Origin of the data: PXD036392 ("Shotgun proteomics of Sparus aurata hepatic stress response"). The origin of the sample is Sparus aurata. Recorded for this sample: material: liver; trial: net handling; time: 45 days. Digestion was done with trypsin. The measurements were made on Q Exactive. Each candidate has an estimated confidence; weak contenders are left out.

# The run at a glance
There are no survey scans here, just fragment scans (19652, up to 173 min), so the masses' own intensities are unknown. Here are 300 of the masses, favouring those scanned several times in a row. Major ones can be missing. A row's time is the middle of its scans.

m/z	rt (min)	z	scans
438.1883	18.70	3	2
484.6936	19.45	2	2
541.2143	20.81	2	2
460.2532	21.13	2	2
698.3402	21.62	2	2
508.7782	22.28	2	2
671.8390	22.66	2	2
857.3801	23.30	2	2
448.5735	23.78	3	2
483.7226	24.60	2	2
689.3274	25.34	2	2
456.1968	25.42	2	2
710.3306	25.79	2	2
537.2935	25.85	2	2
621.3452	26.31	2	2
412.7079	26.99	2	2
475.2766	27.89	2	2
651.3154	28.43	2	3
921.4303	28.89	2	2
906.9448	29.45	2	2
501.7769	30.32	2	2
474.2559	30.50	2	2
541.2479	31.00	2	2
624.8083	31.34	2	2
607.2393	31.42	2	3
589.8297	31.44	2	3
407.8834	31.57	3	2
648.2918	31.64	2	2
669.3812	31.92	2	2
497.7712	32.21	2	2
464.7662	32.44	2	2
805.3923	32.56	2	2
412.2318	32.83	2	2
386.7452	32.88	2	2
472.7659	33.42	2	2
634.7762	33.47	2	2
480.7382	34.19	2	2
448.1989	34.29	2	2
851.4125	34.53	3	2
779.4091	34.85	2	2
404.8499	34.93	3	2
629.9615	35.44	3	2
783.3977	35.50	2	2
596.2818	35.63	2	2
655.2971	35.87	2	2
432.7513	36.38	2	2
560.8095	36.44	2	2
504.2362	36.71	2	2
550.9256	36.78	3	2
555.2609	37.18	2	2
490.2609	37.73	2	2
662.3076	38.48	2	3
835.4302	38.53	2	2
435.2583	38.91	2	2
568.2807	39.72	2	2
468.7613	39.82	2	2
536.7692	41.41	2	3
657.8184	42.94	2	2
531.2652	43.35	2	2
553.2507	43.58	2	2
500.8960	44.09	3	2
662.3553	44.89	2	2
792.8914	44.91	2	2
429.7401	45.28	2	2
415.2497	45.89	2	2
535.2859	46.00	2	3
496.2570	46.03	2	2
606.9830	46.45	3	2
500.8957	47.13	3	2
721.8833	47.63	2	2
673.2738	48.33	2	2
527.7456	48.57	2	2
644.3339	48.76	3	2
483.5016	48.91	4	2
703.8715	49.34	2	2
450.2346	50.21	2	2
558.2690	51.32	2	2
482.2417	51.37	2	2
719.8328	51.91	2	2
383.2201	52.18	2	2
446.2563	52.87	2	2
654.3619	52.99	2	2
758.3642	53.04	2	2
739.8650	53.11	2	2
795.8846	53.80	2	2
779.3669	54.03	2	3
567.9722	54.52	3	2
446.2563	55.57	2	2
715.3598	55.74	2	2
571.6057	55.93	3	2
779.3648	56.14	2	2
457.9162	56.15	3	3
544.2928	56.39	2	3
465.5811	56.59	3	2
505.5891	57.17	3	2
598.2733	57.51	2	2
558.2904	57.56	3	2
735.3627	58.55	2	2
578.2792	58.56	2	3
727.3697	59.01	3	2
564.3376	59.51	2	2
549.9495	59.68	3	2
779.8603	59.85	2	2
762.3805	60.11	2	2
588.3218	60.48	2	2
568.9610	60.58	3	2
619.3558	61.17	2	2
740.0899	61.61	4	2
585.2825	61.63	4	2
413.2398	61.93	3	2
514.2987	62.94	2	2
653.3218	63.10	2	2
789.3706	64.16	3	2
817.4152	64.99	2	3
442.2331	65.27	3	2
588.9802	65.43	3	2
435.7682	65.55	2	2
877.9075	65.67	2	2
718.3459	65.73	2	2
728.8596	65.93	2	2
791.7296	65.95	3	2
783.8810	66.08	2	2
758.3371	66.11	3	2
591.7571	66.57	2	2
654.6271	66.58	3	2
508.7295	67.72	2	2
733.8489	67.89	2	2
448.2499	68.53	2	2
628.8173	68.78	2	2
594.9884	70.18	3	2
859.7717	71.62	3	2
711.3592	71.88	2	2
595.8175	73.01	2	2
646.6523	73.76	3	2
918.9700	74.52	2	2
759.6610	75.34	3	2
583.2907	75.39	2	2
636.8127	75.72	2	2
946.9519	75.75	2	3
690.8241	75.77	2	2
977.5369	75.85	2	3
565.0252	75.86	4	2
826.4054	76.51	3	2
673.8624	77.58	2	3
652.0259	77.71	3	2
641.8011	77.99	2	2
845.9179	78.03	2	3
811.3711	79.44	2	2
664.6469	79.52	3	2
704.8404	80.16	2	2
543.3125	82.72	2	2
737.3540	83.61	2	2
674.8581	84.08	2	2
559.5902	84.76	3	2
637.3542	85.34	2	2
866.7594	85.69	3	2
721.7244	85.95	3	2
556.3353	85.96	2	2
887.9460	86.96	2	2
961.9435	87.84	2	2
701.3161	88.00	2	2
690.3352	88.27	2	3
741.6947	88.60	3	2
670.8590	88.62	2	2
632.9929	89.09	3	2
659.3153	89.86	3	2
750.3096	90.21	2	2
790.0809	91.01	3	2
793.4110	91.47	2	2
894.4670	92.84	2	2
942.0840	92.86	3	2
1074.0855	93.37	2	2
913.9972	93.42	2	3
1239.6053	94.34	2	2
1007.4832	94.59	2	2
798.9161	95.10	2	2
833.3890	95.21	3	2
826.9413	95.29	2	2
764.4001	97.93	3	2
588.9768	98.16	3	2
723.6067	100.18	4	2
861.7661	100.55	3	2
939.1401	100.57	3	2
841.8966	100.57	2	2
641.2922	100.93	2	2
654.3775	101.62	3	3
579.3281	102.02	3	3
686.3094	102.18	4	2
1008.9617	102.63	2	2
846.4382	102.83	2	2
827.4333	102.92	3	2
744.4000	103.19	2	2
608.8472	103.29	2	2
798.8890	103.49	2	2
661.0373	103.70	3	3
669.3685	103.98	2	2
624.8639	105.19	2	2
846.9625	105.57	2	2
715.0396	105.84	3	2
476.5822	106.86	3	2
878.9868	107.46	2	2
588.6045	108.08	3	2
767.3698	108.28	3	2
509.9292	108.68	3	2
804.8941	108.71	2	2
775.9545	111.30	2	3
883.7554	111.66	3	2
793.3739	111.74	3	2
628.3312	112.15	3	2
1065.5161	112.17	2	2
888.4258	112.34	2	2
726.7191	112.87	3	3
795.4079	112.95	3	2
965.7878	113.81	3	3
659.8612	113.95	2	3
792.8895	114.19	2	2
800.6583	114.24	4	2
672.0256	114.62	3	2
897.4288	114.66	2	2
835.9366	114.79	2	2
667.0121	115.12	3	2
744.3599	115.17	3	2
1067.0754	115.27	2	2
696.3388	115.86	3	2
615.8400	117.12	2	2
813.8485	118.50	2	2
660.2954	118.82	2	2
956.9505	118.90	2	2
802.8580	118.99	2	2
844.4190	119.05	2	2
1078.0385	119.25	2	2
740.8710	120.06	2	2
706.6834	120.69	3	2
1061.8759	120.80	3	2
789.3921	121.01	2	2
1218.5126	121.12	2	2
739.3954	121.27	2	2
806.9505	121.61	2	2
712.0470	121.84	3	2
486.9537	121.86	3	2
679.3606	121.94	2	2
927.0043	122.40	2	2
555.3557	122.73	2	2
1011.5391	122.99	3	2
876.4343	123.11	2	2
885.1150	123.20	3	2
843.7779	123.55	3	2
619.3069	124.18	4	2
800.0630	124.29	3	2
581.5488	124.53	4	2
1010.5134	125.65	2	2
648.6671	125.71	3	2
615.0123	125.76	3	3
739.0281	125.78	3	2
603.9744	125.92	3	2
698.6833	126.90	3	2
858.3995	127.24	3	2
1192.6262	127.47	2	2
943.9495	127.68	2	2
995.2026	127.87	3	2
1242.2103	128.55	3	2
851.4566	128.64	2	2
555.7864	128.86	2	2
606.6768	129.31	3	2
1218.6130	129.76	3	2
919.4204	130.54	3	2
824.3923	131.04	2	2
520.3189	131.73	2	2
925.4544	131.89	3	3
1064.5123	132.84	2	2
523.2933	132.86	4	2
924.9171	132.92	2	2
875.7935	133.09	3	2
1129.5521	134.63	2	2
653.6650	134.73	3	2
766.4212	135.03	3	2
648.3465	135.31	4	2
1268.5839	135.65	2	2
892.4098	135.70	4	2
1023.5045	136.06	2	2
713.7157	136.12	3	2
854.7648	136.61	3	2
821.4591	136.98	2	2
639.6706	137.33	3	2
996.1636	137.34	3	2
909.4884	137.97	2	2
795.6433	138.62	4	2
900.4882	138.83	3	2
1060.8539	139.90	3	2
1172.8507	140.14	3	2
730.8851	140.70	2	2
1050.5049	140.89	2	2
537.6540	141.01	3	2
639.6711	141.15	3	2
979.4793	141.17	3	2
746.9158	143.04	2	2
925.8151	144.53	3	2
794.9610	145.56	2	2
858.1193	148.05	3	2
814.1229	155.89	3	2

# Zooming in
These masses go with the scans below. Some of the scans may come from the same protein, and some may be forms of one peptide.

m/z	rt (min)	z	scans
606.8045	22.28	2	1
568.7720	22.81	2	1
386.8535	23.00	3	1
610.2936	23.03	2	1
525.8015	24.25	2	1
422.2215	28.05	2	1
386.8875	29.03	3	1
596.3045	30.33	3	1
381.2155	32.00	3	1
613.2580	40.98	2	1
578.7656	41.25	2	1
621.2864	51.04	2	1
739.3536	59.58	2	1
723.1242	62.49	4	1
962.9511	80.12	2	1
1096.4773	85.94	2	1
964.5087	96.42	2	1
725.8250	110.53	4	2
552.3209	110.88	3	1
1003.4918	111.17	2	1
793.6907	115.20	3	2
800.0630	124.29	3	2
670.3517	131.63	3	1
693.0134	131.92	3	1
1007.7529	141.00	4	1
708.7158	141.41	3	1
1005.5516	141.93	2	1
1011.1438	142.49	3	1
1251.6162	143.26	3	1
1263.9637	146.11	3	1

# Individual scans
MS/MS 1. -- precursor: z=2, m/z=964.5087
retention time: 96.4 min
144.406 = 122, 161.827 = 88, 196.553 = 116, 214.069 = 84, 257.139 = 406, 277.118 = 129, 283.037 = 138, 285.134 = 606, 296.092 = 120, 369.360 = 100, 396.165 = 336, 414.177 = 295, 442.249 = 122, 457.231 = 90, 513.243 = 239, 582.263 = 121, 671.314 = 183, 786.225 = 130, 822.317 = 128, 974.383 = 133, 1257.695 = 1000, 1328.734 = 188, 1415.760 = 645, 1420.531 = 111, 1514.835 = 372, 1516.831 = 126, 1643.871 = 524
Peak annotations:
ion	m/z
y11	1257.70
y12 +A	1328.73
y13 +S	1415.76
y14 +V	1514.84
y15 +E	1643.87
b2 +HF	285.13
b3 +E	414.18
b4 +V	513.24
b6 +SA	671.31
b3-H2O	396.17
b5-H2O	582.26
a2	257.14
internal-FE	277.12
Best hit: HFEVSAPLVC[Carbamidomethyl]QSVLVSR
ID confidence: 90%
Alternatives: none
From: Chromosome 11 open reading frame 54 (C11orf54, A0A671U1P1)

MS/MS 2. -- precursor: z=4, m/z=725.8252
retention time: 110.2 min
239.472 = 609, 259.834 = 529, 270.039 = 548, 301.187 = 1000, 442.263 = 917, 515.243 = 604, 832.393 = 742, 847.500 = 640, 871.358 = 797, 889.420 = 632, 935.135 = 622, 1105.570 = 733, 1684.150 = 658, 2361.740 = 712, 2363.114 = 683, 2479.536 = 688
Peak annotations:
ion	m/z
y3 +PGK	301.19
y8	832.39
b7	871.36
Best hit: YSDRFSDC[Carbamidomethyl]C[Carbamidomethyl]FGLLGNLYAC[Carbamidomethyl]DGKPGK
ID confidence: 60%
Alternatives: none
From: Chromosome 11 open reading frame 54 (C11orf54, A0A671U1P1), if the peptide is right

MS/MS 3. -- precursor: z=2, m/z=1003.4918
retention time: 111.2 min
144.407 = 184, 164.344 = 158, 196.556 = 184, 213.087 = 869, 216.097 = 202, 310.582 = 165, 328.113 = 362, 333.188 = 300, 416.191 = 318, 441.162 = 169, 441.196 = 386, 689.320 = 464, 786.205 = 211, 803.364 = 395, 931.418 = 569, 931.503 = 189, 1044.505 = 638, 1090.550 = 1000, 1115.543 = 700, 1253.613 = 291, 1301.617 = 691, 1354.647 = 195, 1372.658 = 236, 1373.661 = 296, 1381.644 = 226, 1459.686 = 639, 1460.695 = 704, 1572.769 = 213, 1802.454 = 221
Peak annotations:
ion	m/z
y3 +ASR	333.19
y7	689.32
y8 +N	803.36
y9 +Q	931.42
y10 +L	1044.51
y11 +A	1115.54
y12 +W	1301.62
y13 +A	1372.66
y14 +S	1459.69
y15 +L	1572.77
y13-H2O	1354.65
b4-H2O	416.19
internal-NT	216.10
y13 M+1	1373.66
y14 M+1	1460.70
Best hit: AFNTLSAWALQNGPSDASR
ID confidence: 99%
Alternatives: none
From: STEAP family member 4 (STEAP4, A0A671TTR3)

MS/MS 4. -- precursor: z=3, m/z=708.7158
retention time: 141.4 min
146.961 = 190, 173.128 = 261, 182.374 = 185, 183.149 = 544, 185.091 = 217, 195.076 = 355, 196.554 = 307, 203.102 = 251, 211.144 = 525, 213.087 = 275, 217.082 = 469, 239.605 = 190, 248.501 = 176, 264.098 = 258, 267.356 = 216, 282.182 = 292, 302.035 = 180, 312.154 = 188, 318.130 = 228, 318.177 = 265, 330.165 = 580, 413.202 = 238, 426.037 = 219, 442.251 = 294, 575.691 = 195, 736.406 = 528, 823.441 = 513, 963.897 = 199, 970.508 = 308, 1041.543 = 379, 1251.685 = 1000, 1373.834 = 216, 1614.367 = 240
Peak annotations:
ion	m/z
y3 +GKN	318.18
y7	736.41
y8 +S	823.44
y10 +AF	1041.54
y12 +PL	1251.69
b3 +ETS	318.13
b9	970.51
b2-H2O	213.09
b4-H2O	413.20
a2	203.10
internal-PLA	282.18
internal-LSE-H2O	312.15
internal-LSE	330.17
Best hit: ETSLSELLPLAFSPAHLGKN
ID confidence: 90%
Alternatives: none
From: Cytidine deaminase (zgc:103586, A0A671UIU3)

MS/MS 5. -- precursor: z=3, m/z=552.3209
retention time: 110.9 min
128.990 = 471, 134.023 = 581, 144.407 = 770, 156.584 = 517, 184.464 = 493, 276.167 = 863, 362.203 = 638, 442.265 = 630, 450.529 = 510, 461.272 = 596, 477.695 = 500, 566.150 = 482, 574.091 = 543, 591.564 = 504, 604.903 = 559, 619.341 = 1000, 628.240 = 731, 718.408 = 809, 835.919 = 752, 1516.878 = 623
Peak annotations:
ion	m/z
y4	362.20
y5 +V	461.27
y7 +SA	619.34
y8 +V	718.41
Best hit: TGPGLRELIVSAVGASK
ID confidence: 90%
Alternatives: none
From: H15 domain-containing protein (LOC115593594, A0A671TSE9)

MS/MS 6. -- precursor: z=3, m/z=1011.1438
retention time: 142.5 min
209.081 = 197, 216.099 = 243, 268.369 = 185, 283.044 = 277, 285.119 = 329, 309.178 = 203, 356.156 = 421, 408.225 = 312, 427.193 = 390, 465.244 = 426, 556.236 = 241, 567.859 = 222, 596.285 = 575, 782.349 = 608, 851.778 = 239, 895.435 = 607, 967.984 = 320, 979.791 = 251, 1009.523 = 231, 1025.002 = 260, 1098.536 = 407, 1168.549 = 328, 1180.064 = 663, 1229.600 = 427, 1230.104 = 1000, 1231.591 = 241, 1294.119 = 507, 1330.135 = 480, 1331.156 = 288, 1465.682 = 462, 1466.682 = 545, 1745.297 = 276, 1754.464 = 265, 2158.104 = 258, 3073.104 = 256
Peak annotations:
ion	m/z
y4	408.23
y5 +G	465.24
y6 +M	596.29
y8 +GE	782.35
y9 +L	895.44
y11 +C[Carbamidomethyl]L	1168.55
y14 +PAE	1465.68
y19^2	1025.00
y20^2 +F	1098.54
y21^2 +Y	1180.06
y22^2 +V	1229.60
y23^2 +E	1294.12
b4-H2O	356.16
b5-H2O	427.19
b6-H2O	556.24
internal-NT	216.10
y22^2 M+1	1230.10
y14 M+1	1466.68
Best hit: ASNTAEVYFDNVRVPAEC[Carbamidomethyl]LLGEMGGGFK
ID confidence: 90%
Alternatives: none
From: Very long-chain specific acyl-CoA dehydrogenase, mitochondrial (ACADVL, A0A671WET0)

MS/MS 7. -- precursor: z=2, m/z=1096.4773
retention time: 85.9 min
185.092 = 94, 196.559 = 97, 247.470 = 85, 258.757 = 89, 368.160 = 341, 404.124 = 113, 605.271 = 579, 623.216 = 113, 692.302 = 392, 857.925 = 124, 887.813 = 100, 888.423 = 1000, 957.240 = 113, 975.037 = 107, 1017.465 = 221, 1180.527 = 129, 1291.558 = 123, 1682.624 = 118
Peak annotations:
ion	m/z
y5	605.27
y6 +S	692.30
y8 +PV	888.42
y9 +E	1017.47
y10 +Y	1180.53
b3 +GFY	368.16
y11-NH3	1291.56
internal-SP	185.09
internal-C[Carbamidomethyl]DQ	404.12
Best hit: GFYIC[Carbamidomethyl]DQQYEPVSPNSC[Carbamidomethyl]K
ID confidence: 90%
Alternatives: none
From: Bifunctional glutamate/proline--tRNA ligase (EPRS1, A0A671YUF6)

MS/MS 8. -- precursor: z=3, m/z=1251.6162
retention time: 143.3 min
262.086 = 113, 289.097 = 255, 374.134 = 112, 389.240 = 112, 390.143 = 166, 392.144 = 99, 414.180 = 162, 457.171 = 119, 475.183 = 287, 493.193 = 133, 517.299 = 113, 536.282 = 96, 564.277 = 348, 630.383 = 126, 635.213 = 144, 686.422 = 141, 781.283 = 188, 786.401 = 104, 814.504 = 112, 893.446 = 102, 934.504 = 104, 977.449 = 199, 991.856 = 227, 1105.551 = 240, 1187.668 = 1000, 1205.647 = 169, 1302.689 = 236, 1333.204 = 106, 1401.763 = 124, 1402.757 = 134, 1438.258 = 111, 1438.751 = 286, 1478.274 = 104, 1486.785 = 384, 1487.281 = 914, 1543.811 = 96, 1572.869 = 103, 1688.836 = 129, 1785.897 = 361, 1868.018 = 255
Peak annotations:
ion	m/z
y3 +LEK	389.24
y4 +Q	517.30
y5 +L	630.38
y7 +LA	814.50
y10 +PFE	1187.67
y11 +D	1302.69
y12 +V	1401.76
y17	1868.02
y17^2	934.50
y28^2	1438.26
y29^2 +P	1486.79
b3 +EDF	392.14
b4 +T	493.19
b6 +C[Carbamidomethyl]Q	781.28
y29-NH3^2	1478.27
b3-H2O	374.13
b4-H2O	475.18
b5-H2O	635.21
internal-TC[Carbamidomethyl]	262.09
internal-C[Carbamidomethyl]Q	289.10
internal-TC[Carbamidomethyl]Q	390.14
internal-PC[Carbamidomethyl]GV	414.18
y12 M+1	1402.76
y28^2 M+1	1438.75
y29^2 M+1	1487.28
Best hit: EDFTC[Carbamidomethyl]QPPGGPSAPC[Carbamidomethyl]GVKPQAGIVDPFELALQLEK
ID confidence: 90%
Alternatives: none
From: Arsenite methyltransferase (AS3MT, A0A671TYC6)

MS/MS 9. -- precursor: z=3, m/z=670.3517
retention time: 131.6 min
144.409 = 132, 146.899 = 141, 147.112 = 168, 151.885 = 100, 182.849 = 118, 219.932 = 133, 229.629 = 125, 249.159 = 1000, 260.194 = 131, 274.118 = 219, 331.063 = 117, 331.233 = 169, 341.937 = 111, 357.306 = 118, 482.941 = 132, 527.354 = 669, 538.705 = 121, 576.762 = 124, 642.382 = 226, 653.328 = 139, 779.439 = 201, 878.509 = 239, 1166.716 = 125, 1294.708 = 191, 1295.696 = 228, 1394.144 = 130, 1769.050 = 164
Peak annotations:
ion	m/z
y1 +K	147.11
y2 +L	260.19
y3 +A	331.23
y5 +PV	527.35
y6 +D	642.38
y7 +H	779.44
y8 +V	878.51
y12	1294.71
a2	249.16
Best hit: YLGSFFTDSLVHDPVALK
ID confidence: 90%
Alternatives: none
From: 2-amino-3-carboxymuconate-6-semialdehyde decarboxylase (ACMSD, A0A671VSR5)

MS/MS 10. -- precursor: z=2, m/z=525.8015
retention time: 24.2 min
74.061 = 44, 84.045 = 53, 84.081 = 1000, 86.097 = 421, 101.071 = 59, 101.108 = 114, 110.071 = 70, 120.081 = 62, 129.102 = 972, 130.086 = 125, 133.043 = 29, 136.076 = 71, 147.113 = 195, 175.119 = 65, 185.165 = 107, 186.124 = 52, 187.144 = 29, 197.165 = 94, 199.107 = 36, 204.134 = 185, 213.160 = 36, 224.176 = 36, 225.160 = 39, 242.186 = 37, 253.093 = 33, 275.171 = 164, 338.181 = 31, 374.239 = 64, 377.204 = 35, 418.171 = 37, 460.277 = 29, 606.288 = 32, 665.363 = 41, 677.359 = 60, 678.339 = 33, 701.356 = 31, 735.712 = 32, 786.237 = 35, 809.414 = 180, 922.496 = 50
Peak annotations:
ion	m/z
y1 +K	147.11
y2 +G	204.13
y3 +A	275.17
y4 +V	374.24
y7 +GSF	665.36
y9 +GS	809.41
y10 +L	922.50
b2 +KL	242.19
b7	677.36
y1-H2O	129.10
y1-NH3	130.09
y2-H2O	186.12
b2-H2O	224.18
b2-NH3	225.16
a1	101.11
imm. K-NH3	84.08
imm. L/I	86.10
imm. F	120.08
Best hit: KLGSGSFVAGK
ID confidence: 99%
Alternatives: none
From: Glutathione S-transferase rho (LOC115578778, A0A671U2H0)

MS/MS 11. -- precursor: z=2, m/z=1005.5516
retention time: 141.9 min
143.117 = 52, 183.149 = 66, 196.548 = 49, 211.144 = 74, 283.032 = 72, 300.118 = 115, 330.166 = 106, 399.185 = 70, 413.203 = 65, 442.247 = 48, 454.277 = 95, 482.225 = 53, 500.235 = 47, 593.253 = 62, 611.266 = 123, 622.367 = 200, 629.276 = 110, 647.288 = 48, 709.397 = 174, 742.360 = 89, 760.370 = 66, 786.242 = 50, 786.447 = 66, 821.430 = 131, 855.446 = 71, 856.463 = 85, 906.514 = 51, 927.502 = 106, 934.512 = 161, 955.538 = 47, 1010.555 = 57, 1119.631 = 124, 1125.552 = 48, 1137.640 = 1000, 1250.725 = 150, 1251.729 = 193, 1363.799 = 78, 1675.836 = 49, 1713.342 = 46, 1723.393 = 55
Against scan 4, the neutral mass is about 114.04 Da lighter. Shifted by that mass: that scan's y7 to 622.37 (y6 here), y8 to 709.40 (y7 here), y10 to 927.50 (y9 here), y12 to 1137.64 (y11 here).
Peak annotations:
ion	m/z
y4	454.28
y6 +PA	622.37
y7 +S	709.40
y8 +F	856.46
y9 +A	927.50
y11 +PL	1137.64
y12 +L	1250.73
y13 +L	1363.80
b6	647.29
b7 +L	760.37
y11-H2O	1119.63
b3-H2O	300.12
b4-H2O	413.20
b5-H2O	500.24
b6-H2O	629.28
b7-H2O	742.36
b8-H2O	855.45
internal-LP-CO	183.15
internal-LP	211.14
internal-LSE	330.17
y12 M+1	1251.73
Best hit: ETSLSELLPLAFSPAHLGK
ID confidence: 90%
Alternatives: none
From: Cytidine deaminase (zgc:103586, A0A671UIU3)

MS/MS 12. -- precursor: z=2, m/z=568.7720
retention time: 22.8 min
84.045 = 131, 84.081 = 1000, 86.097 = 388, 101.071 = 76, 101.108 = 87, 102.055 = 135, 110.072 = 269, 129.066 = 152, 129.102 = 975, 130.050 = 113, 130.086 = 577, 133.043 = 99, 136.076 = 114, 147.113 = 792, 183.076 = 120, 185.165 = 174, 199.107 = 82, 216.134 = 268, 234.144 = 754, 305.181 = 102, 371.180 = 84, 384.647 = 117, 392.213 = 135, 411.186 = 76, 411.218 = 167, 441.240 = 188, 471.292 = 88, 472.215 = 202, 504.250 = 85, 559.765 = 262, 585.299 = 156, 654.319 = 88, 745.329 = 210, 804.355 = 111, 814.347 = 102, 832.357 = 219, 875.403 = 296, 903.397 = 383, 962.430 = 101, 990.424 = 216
Peak annotations:
ion	m/z
y1 +K	147.11
y2 +S	234.14
y3 +A	305.18
y4 +S	392.21
y7^2 +RLC[Carbamidomethyl]	411.22
y9^2 +AD	504.25
b1 +[Acetyl]-S	130.05
b4 +ADR	472.22
b5 +L	585.30
b6 +C[Carbamidomethyl]	745.33
b7 +S	832.36
b8 +A	903.40
b9 +S	990.42
y1-H2O	129.10
y1-NH3	130.09
y2-H2O	216.13
b2-H2O	183.08
b7-H2O	814.35
a1	102.06
a8	875.40
a9	962.43
prec-H2O^2	559.77
imm. K-NH3	84.08
imm. L/I	86.10
imm. K	101.11
imm. C(cam)	133.04
Best hit: [Acetyl]-SADRLC[Carbamidomethyl]SASK
ID confidence: 99%
Alternatives: none
From: STEAP family member 4 (STEAP4, A0A671TTR3)

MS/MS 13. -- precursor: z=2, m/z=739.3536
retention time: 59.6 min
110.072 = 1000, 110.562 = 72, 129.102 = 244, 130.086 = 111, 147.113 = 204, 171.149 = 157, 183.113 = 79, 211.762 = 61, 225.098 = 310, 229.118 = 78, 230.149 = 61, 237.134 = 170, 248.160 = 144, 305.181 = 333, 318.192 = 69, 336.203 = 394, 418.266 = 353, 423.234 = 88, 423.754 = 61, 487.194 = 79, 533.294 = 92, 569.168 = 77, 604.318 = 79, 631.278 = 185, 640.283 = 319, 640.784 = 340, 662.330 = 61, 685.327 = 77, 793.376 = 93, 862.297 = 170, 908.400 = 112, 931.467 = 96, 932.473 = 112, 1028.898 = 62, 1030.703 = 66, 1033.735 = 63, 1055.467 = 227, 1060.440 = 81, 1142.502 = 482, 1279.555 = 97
Peak annotations:
ion	m/z
y1 +K	147.11
y2 +T	248.16
y3 +G	305.18
y4 +I	418.27
y5 +D	533.29
y6 +E	662.33
y7 +M	793.38
y8 +D	908.40
y9 +F	1055.47
y10 +S	1142.50
y11 +H	1279.56
y11^2	640.28
b3 +VVH	336.20
b4 +S	423.23
b6 +FD	685.33
b9 +MED	1060.44
y1-H2O	129.10
y1-NH3	130.09
y2-H2O	230.15
y11-H2O^2	631.28
b3-H2O	318.19
a2	171.15
internal-HS	225.10
internal-DI	229.12
internal-VH	237.13
internal-HSFD	487.19
imm. H	110.07
y11^2 M+1	640.78
Best hit: VVHSFDMEDIGTK
ID confidence: 99%
Alternatives: none
From: Zgc:110843 (CISD1, A0A671YGE4)

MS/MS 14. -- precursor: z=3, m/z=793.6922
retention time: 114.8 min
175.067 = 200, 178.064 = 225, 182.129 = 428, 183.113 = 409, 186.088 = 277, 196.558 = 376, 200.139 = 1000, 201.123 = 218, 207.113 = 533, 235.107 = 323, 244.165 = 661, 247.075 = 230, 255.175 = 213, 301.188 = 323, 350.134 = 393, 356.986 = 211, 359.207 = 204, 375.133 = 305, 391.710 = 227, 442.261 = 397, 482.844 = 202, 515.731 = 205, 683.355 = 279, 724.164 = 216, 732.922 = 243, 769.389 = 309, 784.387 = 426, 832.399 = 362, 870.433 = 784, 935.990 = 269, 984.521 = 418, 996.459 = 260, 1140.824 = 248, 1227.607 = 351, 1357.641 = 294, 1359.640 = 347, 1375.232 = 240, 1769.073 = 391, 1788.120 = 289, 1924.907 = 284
Peak annotations:
ion	m/z
y3 +PGK	301.19
y8	832.40
b2 +FS	235.11
b3 +D	350.13
a2	207.11
Best hit: FSDC[Carbamidomethyl]C[Carbamidomethyl]FGLLGNLYAC[Carbamidomethyl]DGKPGK
ID confidence: 60%
Alternatives: none
From: Chromosome 11 open reading frame 54 (C11orf54, A0A671U1P1), if the peptide is right

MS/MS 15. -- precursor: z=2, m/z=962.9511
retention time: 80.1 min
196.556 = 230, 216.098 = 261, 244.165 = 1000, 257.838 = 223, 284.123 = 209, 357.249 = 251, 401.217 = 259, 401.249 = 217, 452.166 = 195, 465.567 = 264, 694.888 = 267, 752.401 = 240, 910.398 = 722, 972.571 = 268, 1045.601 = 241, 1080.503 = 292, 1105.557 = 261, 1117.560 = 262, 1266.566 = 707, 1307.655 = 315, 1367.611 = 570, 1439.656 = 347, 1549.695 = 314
Peak annotations:
ion	m/z
y2 +PK	244.17
y3 +I	357.25
y7	910.40
y9 +AV	1080.50
y11 +GE	1266.57
y12 +T	1367.61
y14-NH3	1549.70
internal-SQ	216.10
Best hit: SAISQATGEAVYC[Carbamidomethyl]DDIPK
ID confidence: 90%
Alternatives: none
From: Xanthine dehydrogenase/oxidase (LOC115577014, A0A671YSL1)

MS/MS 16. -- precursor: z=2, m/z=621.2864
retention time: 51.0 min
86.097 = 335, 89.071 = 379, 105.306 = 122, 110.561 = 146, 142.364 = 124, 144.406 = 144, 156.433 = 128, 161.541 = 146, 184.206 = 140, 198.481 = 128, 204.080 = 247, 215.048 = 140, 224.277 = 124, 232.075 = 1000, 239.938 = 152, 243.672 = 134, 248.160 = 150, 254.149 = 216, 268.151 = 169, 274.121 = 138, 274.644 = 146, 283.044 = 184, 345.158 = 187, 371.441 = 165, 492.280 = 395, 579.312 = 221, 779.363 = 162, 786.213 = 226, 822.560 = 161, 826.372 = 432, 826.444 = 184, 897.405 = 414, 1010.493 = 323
Peak annotations:
ion	m/z
y2 +TK	248.16
y4 +PF	492.28
y5 +S	579.31
y7 +C[Carbamidomethyl]S	826.37
y8 +A	897.41
y9 +L	1010.49
b2 +AC[Carbamidomethyl]	232.08
b3 +L	345.16
a2	204.08
internal-C[Carbamidomethyl]L	274.12
imm. L/I	86.10
Best hit: AC[Carbamidomethyl]LAC[Carbamidomethyl]SSPFTK
ID confidence: 99%
Alternatives: none
From: Xanthine dehydrogenase/oxidase (LOC115577014, A0A671YSL1)

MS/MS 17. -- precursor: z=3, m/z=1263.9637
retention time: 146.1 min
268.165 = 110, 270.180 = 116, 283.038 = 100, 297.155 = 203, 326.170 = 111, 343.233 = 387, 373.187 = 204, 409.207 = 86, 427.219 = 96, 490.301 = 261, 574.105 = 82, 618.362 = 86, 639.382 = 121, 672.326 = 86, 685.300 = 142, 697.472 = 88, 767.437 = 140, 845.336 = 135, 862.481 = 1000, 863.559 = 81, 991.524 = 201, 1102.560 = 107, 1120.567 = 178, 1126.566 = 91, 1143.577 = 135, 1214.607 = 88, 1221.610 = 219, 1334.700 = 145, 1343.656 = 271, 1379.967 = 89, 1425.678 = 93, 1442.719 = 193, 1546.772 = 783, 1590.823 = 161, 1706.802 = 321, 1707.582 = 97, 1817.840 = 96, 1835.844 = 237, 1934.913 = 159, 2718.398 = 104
Peak annotations:
ion	m/z
y3 +PVK	343.23
y4 +F	490.30
y5 +Q	618.36
y7 +PF	862.48
y8 +E	991.52
y9 +E	1120.57
y10 +T	1221.61
y11 +L	1334.70
y13 +PD	1546.77
y14 +C[Carbamidomethyl]	1706.80
y15 +E	1835.84
y16 +V	1934.91
b3 +GVL	270.18
b7	639.38
b8 +Q	767.44
b11 +DNF	1143.58
b12 +A	1214.61
b13 +E	1343.66
b14 +V	1442.72
y9-H2O	1102.56
y15-H2O	1817.84
internal-PDL	326.17
internal-PFQ	373.19
internal-PDLT	427.22
internal-PDLTEE	685.30
Best hit: GVLQAGLQDNFAEVQVSVVEC[Carbamidomethyl]PDLTEEPFQFPVK
ID confidence: 99%
Alternatives: none
From: Chromosome 11 open reading frame 54 (C11orf54, A0A671U1P1)

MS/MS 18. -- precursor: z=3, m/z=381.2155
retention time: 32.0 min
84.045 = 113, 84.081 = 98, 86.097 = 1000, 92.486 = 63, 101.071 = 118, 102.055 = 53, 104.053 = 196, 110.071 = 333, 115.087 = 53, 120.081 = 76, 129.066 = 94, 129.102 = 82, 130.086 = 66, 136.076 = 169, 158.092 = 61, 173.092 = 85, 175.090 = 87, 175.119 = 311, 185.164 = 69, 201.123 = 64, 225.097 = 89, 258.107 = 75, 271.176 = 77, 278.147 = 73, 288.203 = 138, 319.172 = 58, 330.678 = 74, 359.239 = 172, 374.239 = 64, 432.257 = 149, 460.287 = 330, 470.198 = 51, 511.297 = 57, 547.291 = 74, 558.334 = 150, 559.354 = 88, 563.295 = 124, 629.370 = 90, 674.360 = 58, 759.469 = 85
Peak annotations:
ion	m/z
y1 +R	175.12
y2 +L	288.20
y3 +A	359.24
y4 +T	460.29
y5 +V	559.35
y7 +SL	759.47
b5	470.20
y1-NH3	158.09
y2-NH3	271.18
internal-TA	173.09
internal-SL	201.12
internal-SH	225.10
imm. L/I	86.10
imm. H	110.07
Best hit: TGSHSLVTALR
ID confidence: 99%
Alternatives: none
From: Chromosome 11 open reading frame 54 (C11orf54, A0A671U1P1)

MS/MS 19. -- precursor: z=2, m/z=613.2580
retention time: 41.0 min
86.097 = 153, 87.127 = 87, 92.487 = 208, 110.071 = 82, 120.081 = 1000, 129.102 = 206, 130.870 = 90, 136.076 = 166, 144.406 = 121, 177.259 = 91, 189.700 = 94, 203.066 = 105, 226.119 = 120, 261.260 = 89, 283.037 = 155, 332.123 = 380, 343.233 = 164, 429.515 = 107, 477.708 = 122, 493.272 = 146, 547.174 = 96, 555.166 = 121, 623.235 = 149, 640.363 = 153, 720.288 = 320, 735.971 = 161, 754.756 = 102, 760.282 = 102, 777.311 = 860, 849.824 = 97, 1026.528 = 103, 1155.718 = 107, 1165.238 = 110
Peak annotations:
ion	m/z
y5	623.24
y6 +P	720.29
y7 +G	777.31
b2 +DS	203.07
y7-NH3	760.28
b3-H2O	332.12
imm. F	120.08
Best hit: DSFVGPC[Carbamidomethyl]GAC[Carbamidomethyl]R
ID confidence: 90%
Alternatives: none
From: Cytidine deaminase (zgc:103586, A0A671UIU3)

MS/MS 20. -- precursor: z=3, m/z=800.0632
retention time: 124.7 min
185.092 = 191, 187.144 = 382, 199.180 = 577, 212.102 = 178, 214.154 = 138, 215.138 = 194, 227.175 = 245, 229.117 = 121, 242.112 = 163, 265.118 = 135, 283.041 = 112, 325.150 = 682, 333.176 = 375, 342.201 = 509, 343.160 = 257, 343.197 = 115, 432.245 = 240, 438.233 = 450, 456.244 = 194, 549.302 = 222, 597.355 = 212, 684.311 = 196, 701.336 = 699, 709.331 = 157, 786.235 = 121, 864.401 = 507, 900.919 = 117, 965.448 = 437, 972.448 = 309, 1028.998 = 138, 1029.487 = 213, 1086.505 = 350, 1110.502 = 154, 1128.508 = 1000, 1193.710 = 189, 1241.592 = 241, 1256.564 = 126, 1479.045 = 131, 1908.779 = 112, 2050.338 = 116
Peak annotations:
ion	m/z
y3 +GEK	333.18
y4 +V	432.25
y18^2	972.45
y19^2 +L	1029.00
y20^2 +D	1086.51
b2 +IL	227.18
b3 +D	342.20
a2	199.18
Best hit: ILDLGSGSGRDC[Carbamidomethyl]YMLSQLVGEK
ID confidence: 60%
Alternatives: none
From: Arsenite methyltransferase (AS3MT, A0A671TYC6), if the peptide is right

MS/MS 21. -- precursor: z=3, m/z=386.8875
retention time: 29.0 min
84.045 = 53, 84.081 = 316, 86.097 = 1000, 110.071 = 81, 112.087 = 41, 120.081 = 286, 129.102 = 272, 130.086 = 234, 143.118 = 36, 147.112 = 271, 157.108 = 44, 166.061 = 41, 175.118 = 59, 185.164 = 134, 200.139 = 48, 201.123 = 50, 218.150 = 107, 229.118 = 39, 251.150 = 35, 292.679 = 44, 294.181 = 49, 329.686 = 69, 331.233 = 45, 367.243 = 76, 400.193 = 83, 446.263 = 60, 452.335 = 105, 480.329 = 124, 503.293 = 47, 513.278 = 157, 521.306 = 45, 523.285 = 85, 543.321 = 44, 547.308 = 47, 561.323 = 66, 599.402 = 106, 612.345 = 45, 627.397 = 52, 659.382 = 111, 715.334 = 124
Peak annotations:
ion	m/z
y1 +K	147.11
y2 +A	218.15
y3 +L	331.23
y4 +D	446.26
y5 +T	547.31
y10^2	523.29
b5	513.28
b6 +V	612.35
y1-H2O	129.10
y1-NH3	130.09
y2-H2O	200.14
y2-NH3	201.12
internal-DL	229.12
internal-ARGD	400.19
imm. K-NH3	84.08
imm. L/I	86.10
imm. R-NH3	112.09
Best hit: IARGDVTDLAK
ID confidence: 99%
Alternatives: none
From: Si:ch211-153b23.5 (si:ch211-153b23.5, A0A671W9C1)

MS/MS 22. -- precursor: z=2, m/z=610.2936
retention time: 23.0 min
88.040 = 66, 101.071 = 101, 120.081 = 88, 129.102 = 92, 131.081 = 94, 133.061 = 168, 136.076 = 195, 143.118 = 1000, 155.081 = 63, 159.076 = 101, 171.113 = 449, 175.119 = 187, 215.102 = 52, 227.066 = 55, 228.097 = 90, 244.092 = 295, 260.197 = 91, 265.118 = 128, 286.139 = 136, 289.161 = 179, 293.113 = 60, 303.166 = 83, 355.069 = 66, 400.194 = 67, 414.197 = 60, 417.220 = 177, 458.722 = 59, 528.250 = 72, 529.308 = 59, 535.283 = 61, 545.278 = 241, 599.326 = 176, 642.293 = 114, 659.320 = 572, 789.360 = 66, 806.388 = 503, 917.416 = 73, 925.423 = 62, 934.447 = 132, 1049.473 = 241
Peak annotations:
ion	m/z
y1 +R	175.12
y2 +N	289.16
y3 +Q	417.22
y4 +Q	545.28
y5 +N	659.32
y6 +F	806.39
y7 +Q	934.45
y8 +D	1049.47
b2 +AV	171.11
b3 +D	286.14
b4 +Q	414.20
y3-NH3	400.19
y4-NH3	528.25
y5-NH3	642.29
y6-NH3	789.36
y7-NH3	917.42
a2	143.12
internal-VD	215.10
internal-DQ	244.09
imm. D	88.04
imm. Q	101.07
imm. F	120.08
Best hit: AVDQFNQQNR
ID confidence: 99%
Alternatives: none
From: Xanthine dehydrogenase/oxidase (LOC115577014, A0A671YSL1)

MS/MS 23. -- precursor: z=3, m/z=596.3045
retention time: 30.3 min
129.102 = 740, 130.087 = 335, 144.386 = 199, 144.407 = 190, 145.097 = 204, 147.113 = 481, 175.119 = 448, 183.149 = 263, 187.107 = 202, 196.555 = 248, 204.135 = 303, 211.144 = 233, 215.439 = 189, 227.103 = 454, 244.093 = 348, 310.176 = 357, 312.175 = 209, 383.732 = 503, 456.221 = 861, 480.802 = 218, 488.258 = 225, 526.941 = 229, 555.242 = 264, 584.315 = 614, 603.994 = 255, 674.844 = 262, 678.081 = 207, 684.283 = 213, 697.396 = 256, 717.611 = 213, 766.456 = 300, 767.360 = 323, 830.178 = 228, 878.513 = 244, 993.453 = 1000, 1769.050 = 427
Peak annotations:
ion	m/z
y1 +K	147.11
y2 +Y	310.18
y6	767.36
y8 +PE	993.45
b4	456.22
b5 +K	584.32
b12^2	674.84
y1-H2O	129.10
y1-NH3	130.09
internal-PEVND	555.24
internal-PEVNDE	684.28
Best hit: RSPDKPLPEVNDEYK
ID confidence: 99%
Alternatives: none
From: Small RNA binding exonuclease protection factor La (SSB, A0A671YSQ5)

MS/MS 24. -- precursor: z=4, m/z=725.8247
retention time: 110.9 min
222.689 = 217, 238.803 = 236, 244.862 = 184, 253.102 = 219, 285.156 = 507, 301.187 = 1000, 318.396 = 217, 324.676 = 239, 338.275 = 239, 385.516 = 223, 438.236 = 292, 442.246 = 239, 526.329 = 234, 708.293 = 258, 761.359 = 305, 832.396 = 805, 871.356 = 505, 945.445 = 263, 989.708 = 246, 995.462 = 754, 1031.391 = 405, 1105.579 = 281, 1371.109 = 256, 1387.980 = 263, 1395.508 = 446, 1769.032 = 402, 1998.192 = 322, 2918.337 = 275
Peak annotations:
ion	m/z
y3 +PGK	301.19
y7	761.36
y8 +A	832.40
y9 +Y	995.46
b7	871.36
b8 +C[Carbamidomethyl]	1031.39
b11 +C[Carbamidomethyl]FG	1395.51
internal-LGN	285.16
Best hit: YSDRFSDC[Carbamidomethyl]C[Carbamidomethyl]FGLLGNLYAC[Carbamidomethyl]DGKPGK
ID confidence: 90%
Alternatives: none
From: Chromosome 11 open reading frame 54 (C11orf54, A0A671U1P1)

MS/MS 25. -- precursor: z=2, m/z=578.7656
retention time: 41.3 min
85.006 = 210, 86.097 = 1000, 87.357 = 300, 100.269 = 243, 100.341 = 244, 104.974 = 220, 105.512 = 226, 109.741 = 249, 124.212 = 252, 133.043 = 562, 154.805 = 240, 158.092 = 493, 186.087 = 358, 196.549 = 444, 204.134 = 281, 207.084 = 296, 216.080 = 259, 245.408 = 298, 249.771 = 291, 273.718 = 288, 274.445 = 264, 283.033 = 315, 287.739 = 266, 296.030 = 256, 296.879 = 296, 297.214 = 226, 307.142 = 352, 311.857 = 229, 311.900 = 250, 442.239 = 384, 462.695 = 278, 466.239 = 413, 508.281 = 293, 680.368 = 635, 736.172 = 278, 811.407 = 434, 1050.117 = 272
Peak annotations:
ion	m/z
y3 +YQR	466.24
y5 +TL	680.37
y6 +M	811.41
b2 +NA	186.09
a2	158.09
imm. L/I	86.10
imm. C(cam)	133.04
Best hit: NAC[Carbamidomethyl]MTLYQR
ID confidence: 99%
Alternatives: none
From: Xanthine dehydrogenase/oxidase (LOC115577014, A0A671YSL1)

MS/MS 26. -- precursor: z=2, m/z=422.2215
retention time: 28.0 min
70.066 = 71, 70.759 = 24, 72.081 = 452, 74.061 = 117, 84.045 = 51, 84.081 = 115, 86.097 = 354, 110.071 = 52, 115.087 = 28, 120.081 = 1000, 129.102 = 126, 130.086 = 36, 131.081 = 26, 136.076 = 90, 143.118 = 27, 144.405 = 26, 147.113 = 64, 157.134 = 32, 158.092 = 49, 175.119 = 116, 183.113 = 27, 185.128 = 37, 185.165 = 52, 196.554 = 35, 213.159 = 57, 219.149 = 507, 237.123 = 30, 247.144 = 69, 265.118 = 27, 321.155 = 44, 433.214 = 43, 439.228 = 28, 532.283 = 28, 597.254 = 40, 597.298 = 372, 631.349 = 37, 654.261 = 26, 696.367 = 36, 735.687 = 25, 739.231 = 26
Peak annotations:
ion	m/z
y1 +R	175.12
y3 +TY	439.23
y5 +SA	597.30
y6 +V	696.37
b2 +FV	247.14
y1-NH3	158.09
y2-NH3	321.16
a2	219.15
internal-TY-CO	237.12
internal-TY	265.12
imm. V	72.08
imm. T	74.06
imm. F	120.08
imm. Y	136.08
Best hit: FVSATYR
ID confidence: 80%
Alternatives: none
From: Arsenite methyltransferase (AS3MT, A0A671TYC6), if the peptide is right

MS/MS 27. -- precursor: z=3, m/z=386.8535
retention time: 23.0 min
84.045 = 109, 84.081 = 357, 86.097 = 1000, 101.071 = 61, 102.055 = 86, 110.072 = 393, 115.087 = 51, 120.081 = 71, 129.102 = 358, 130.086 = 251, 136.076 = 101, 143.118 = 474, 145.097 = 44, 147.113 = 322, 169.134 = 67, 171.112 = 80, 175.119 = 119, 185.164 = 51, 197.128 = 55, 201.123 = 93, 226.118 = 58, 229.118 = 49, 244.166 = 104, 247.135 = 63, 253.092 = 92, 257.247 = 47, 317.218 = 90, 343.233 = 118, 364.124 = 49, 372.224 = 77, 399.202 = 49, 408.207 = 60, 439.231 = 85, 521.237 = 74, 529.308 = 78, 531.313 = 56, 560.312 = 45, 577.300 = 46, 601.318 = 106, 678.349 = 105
Peak annotations:
ion	m/z
y1 +K	147.11
y3 +GL	317.22
y5 +ME	577.30
y6 +T	678.35
y7^2 +H	408.21
b2 +VE	229.12
y1-H2O	129.10
y1-NH3	130.09
y7-H2O^2	399.20
y9-H2O^2	521.24
a2	201.12
internal-GL-CO	143.12
internal-GL	171.11
internal-DH	253.09
imm. E-H2O	84.05
imm. K-NH3	84.08
imm. L/I	86.10
imm. E	102.06
imm. H	110.07
Best hit: VEDHTMEGLK
ID confidence: 99%
Alternatives: none
From: Very long-chain specific acyl-CoA dehydrogenase, mitochondrial (ACADVL, A0A671WET0)

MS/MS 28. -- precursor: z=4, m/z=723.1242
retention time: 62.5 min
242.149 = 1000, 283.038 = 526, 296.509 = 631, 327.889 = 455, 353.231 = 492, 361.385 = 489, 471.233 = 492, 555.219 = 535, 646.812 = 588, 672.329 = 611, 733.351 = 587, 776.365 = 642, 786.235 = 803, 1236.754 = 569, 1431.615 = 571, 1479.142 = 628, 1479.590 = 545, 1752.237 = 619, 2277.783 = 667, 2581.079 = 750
Peak annotations:
ion	m/z
y6	733.35
b3 +AVA	242.15
Best hit: AVALLQSQSIQVTGTTC[Carbamidomethyl]NVGKGEDREK
ID confidence: 60%
Alternatives: none
From: Dehydrogenase/reductase (SDR family) member 4 (dhrs4, A0A671UR37), if the peptide is right

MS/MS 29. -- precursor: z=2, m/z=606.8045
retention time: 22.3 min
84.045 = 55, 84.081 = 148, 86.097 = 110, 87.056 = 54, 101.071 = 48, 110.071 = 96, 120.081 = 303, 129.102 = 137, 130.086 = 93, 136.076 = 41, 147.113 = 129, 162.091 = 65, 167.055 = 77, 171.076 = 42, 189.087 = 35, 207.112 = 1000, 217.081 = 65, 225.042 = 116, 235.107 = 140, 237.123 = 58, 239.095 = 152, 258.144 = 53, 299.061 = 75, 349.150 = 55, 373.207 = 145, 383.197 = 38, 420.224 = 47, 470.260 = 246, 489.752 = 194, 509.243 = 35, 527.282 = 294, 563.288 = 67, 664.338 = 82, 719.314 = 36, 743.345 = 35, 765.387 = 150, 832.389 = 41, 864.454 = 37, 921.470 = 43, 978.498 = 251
Peak annotations:
ion	m/z
y1 +K	147.11
y3 +PE	373.21
y4 +P	470.26
y5 +G	527.28
y6 +H	664.34
y7 +T	765.39
y7^2	383.20
y8 +V	864.45
y9 +G	921.47
y10 +G	978.50
y10^2	489.75
y11^2 +F	563.29
b2 +SF	235.11
b4 +GG	349.15
b8	743.35
y1-H2O	129.10
y1-NH3	130.09
y2-H2O	258.14
a2	207.11
imm. E-H2O	84.05
imm. K-NH3	84.08
imm. H	110.07
imm. F	120.08
Best hit: SFGGVTHGPPEK
ID confidence: 99%
Alternatives: none
From: Very long-chain specific acyl-CoA dehydrogenase, mitochondrial (ACADVL, A0A671WET0)

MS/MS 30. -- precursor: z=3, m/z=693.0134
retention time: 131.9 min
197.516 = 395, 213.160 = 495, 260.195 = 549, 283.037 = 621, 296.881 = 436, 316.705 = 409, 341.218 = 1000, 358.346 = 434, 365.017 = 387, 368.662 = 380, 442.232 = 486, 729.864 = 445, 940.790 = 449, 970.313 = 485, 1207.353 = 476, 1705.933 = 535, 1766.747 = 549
Peak annotations:
ion	m/z
y2 +IK	260.20
b2 +IV	213.16
b3 +Q	341.22
Best hit: IVQIPFC[Carbamidomethyl]GGIQC[Carbamidomethyl]EEWIK
ID confidence: 60%
Alternatives: none
From: Bifunctional glutamate/proline--tRNA ligase (EPRS1, A0A671YUF6), if the peptide is right

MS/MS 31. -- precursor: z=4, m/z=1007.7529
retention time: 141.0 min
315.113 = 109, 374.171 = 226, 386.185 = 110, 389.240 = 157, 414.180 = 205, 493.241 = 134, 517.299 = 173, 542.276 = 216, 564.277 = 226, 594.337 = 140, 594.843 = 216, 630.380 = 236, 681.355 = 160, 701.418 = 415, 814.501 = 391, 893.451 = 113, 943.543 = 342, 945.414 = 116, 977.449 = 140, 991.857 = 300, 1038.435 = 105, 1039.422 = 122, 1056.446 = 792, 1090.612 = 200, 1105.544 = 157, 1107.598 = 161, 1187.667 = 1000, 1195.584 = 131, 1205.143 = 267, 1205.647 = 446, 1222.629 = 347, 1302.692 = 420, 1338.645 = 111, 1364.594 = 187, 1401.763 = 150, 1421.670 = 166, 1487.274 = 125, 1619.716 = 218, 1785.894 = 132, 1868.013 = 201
Compared with scan 8, the neutral mass is about 275.16 Da heavier. Recurring here: that scan's y3, y4, y5, y7, y10, y11, y12 and y17. Shifted by that mass: scan 8's b6 to 1056.45 (b8 here).
Peak annotations:
ion	m/z
y3 +LEK	389.24
y4 +Q	517.30
y5 +L	630.38
y6 +A	701.42
y7 +L	814.50
y8 +E	943.54
y9 +F	1090.61
y10 +P	1187.67
y10^2	594.34
y11 +D	1302.69
y12 +V	1401.76
y17	1868.01
y22^2	1205.14
b8	1056.45
b12	1364.59
b15 +PSA	1619.72
b8-H2O	1038.44
b8-NH3	1039.42
internal-PC[Carbamidomethyl]G	315.11
internal-PFE	374.17
internal-PC[Carbamidomethyl]GV	414.18
internal-PPGGPS	493.24
internal-PC[Carbamidomethyl]GVK	542.28
y22^2 M+1	1205.65
Best hit: FKEDFTC[Carbamidomethyl]QPPGGPSAPC[Carbamidomethyl]GVKPQAGIVDPFELALQLEK
ID confidence: 90%
Alternatives: none
From: Arsenite methyltransferase (AS3MT, A0A671TYC6)

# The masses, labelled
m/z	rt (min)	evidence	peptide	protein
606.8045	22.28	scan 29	SFGGVTHGPPEK	ACADVL
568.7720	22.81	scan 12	[Acetyl]-SADRLC[Carbamidomethyl]SASK	STEAP4
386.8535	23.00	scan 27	VEDHTMEGLK	ACADVL
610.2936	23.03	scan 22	AVDQFNQQNR	Xanthine dehydrogenase/oxidase (A0A671YSL1)
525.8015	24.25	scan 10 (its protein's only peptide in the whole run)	KLGSGSFVAGK	Glutathione S-transferase rho (A0A671U2H0) (rests on one peptide)
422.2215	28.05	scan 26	FVSATYR (uncertain)	AS3MT, if the peptide is right
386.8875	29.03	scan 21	IARGDVTDLAK	si:ch211-153b23.5
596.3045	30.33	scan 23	RSPDKPLPEVNDEYK	SSB
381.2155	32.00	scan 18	TGSHSLVTALR	C11orf54
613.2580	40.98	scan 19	DSFVGPC[Carbamidomethyl]GAC[Carbamidomethyl]R	Cytidine deaminase (A0A671UIU3)
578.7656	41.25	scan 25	NAC[Carbamidomethyl]MTLYQR	Xanthine dehydrogenase/oxidase (A0A671YSL1)
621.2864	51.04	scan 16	AC[Carbamidomethyl]LAC[Carbamidomethyl]SSPFTK	Xanthine dehydrogenase/oxidase (A0A671YSL1)
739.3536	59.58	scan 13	VVHSFDMEDIGTK	CISD1
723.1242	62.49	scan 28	AVALLQSQSIQVTGTTC[Carbamidomethyl]NVGKGEDREK (uncertain)	dhrs4, if the peptide is right
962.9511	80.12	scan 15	SAISQATGEAVYC[Carbamidomethyl]DDIPK	Xanthine dehydrogenase/oxidase (A0A671YSL1)
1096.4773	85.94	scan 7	GFYIC[Carbamidomethyl]DQQYEPVSPNSC[Carbamidomethyl]K	EPRS1
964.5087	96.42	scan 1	HFEVSAPLVC[Carbamidomethyl]QSVLVSR	C11orf54
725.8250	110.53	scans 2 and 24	YSDRFSDC[Carbamidomethyl]C[Carbamidomethyl]FGLLGNLYAC[Carbamidomethyl]DGKPGK	C11orf54
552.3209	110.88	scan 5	TGPGLRELIVSAVGASK	H15 domain-containing protein (A0A671TSE9)
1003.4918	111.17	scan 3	AFNTLSAWALQNGPSDASR	STEAP4
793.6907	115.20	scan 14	FSDC[Carbamidomethyl]C[Carbamidomethyl]FGLLGNLYAC[Carbamidomethyl]DGKPGK (uncertain)	C11orf54, if the peptide is right
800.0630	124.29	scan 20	ILDLGSGSGRDC[Carbamidomethyl]YMLSQLVGEK (uncertain)	AS3MT, if the peptide is right
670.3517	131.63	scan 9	YLGSFFTDSLVHDPVALK	ACMSD
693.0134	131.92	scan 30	IVQIPFC[Carbamidomethyl]GGIQC[Carbamidomethyl]EEWIK (uncertain)	EPRS1, if the peptide is right
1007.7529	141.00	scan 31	FKEDFTC[Carbamidomethyl]QPPGGPSAPC[Carbamidomethyl]GVKPQAGIVDPFELALQLEK	AS3MT
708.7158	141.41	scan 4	ETSLSELLPLAFSPAHLGKN	Cytidine deaminase (A0A671UIU3)
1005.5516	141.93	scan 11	ETSLSELLPLAFSPAHLGK	Cytidine deaminase (A0A671UIU3)
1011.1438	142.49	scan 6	ASNTAEVYFDNVRVPAEC[Carbamidomethyl]LLGEMGGGFK	ACADVL
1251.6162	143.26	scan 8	EDFTC[Carbamidomethyl]QPPGGPSAPC[Carbamidomethyl]GVKPQAGIVDPFELALQLEK	AS3MT
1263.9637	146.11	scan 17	GVLQAGLQDNFAEVQVSVVEC[Carbamidomethyl]PDLTEEPFQFPVK	C11orf54

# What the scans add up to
- Scans 1, 17, 18 and 24: 4 peptides of Chromosome 11 open reading frame 54 (C11orf54, A0A671U1P1). These scans cover residues 22-55, 149-173, 183-193 and 244-260 of its 319 residues. Scans 2 and 14 may belong here too.
- Scans 3 and 12: 2 peptides of STEAP family member 4 (STEAP4, A0A671TTR3). These scans cover residues 2-11 and 146-164 of its 481 residues.
- Scans 4, 11 and 19: 3 peptides of Cytidine deaminase (zgc:103586, A0A671UIU3). These scans cover residues 83-93 and 116-135 of its 135 residues.
- Scans 6, 27 and 29: 3 peptides of Very long-chain specific acyl-CoA dehydrogenase, mitochondrial (ACADVL, A0A671WET0). These scans cover residues 132-141, 291-302 and 308-335 of its 659 residues.
- Scans 8 and 31: 2 peptides of Arsenite methyltransferase (AS3MT, A0A671TYC6). These scans cover residues 320-356 of its 376 residues. Scans 20 and 26 may belong here too.
- Scans 15, 16, 22 and 25: 4 peptides of Xanthine dehydrogenase/oxidase (LOC115577014, A0A671YSL1). These scans cover residues 572-589, 984-993, 1093-1101 and 1303-1313 of its 1330 residues.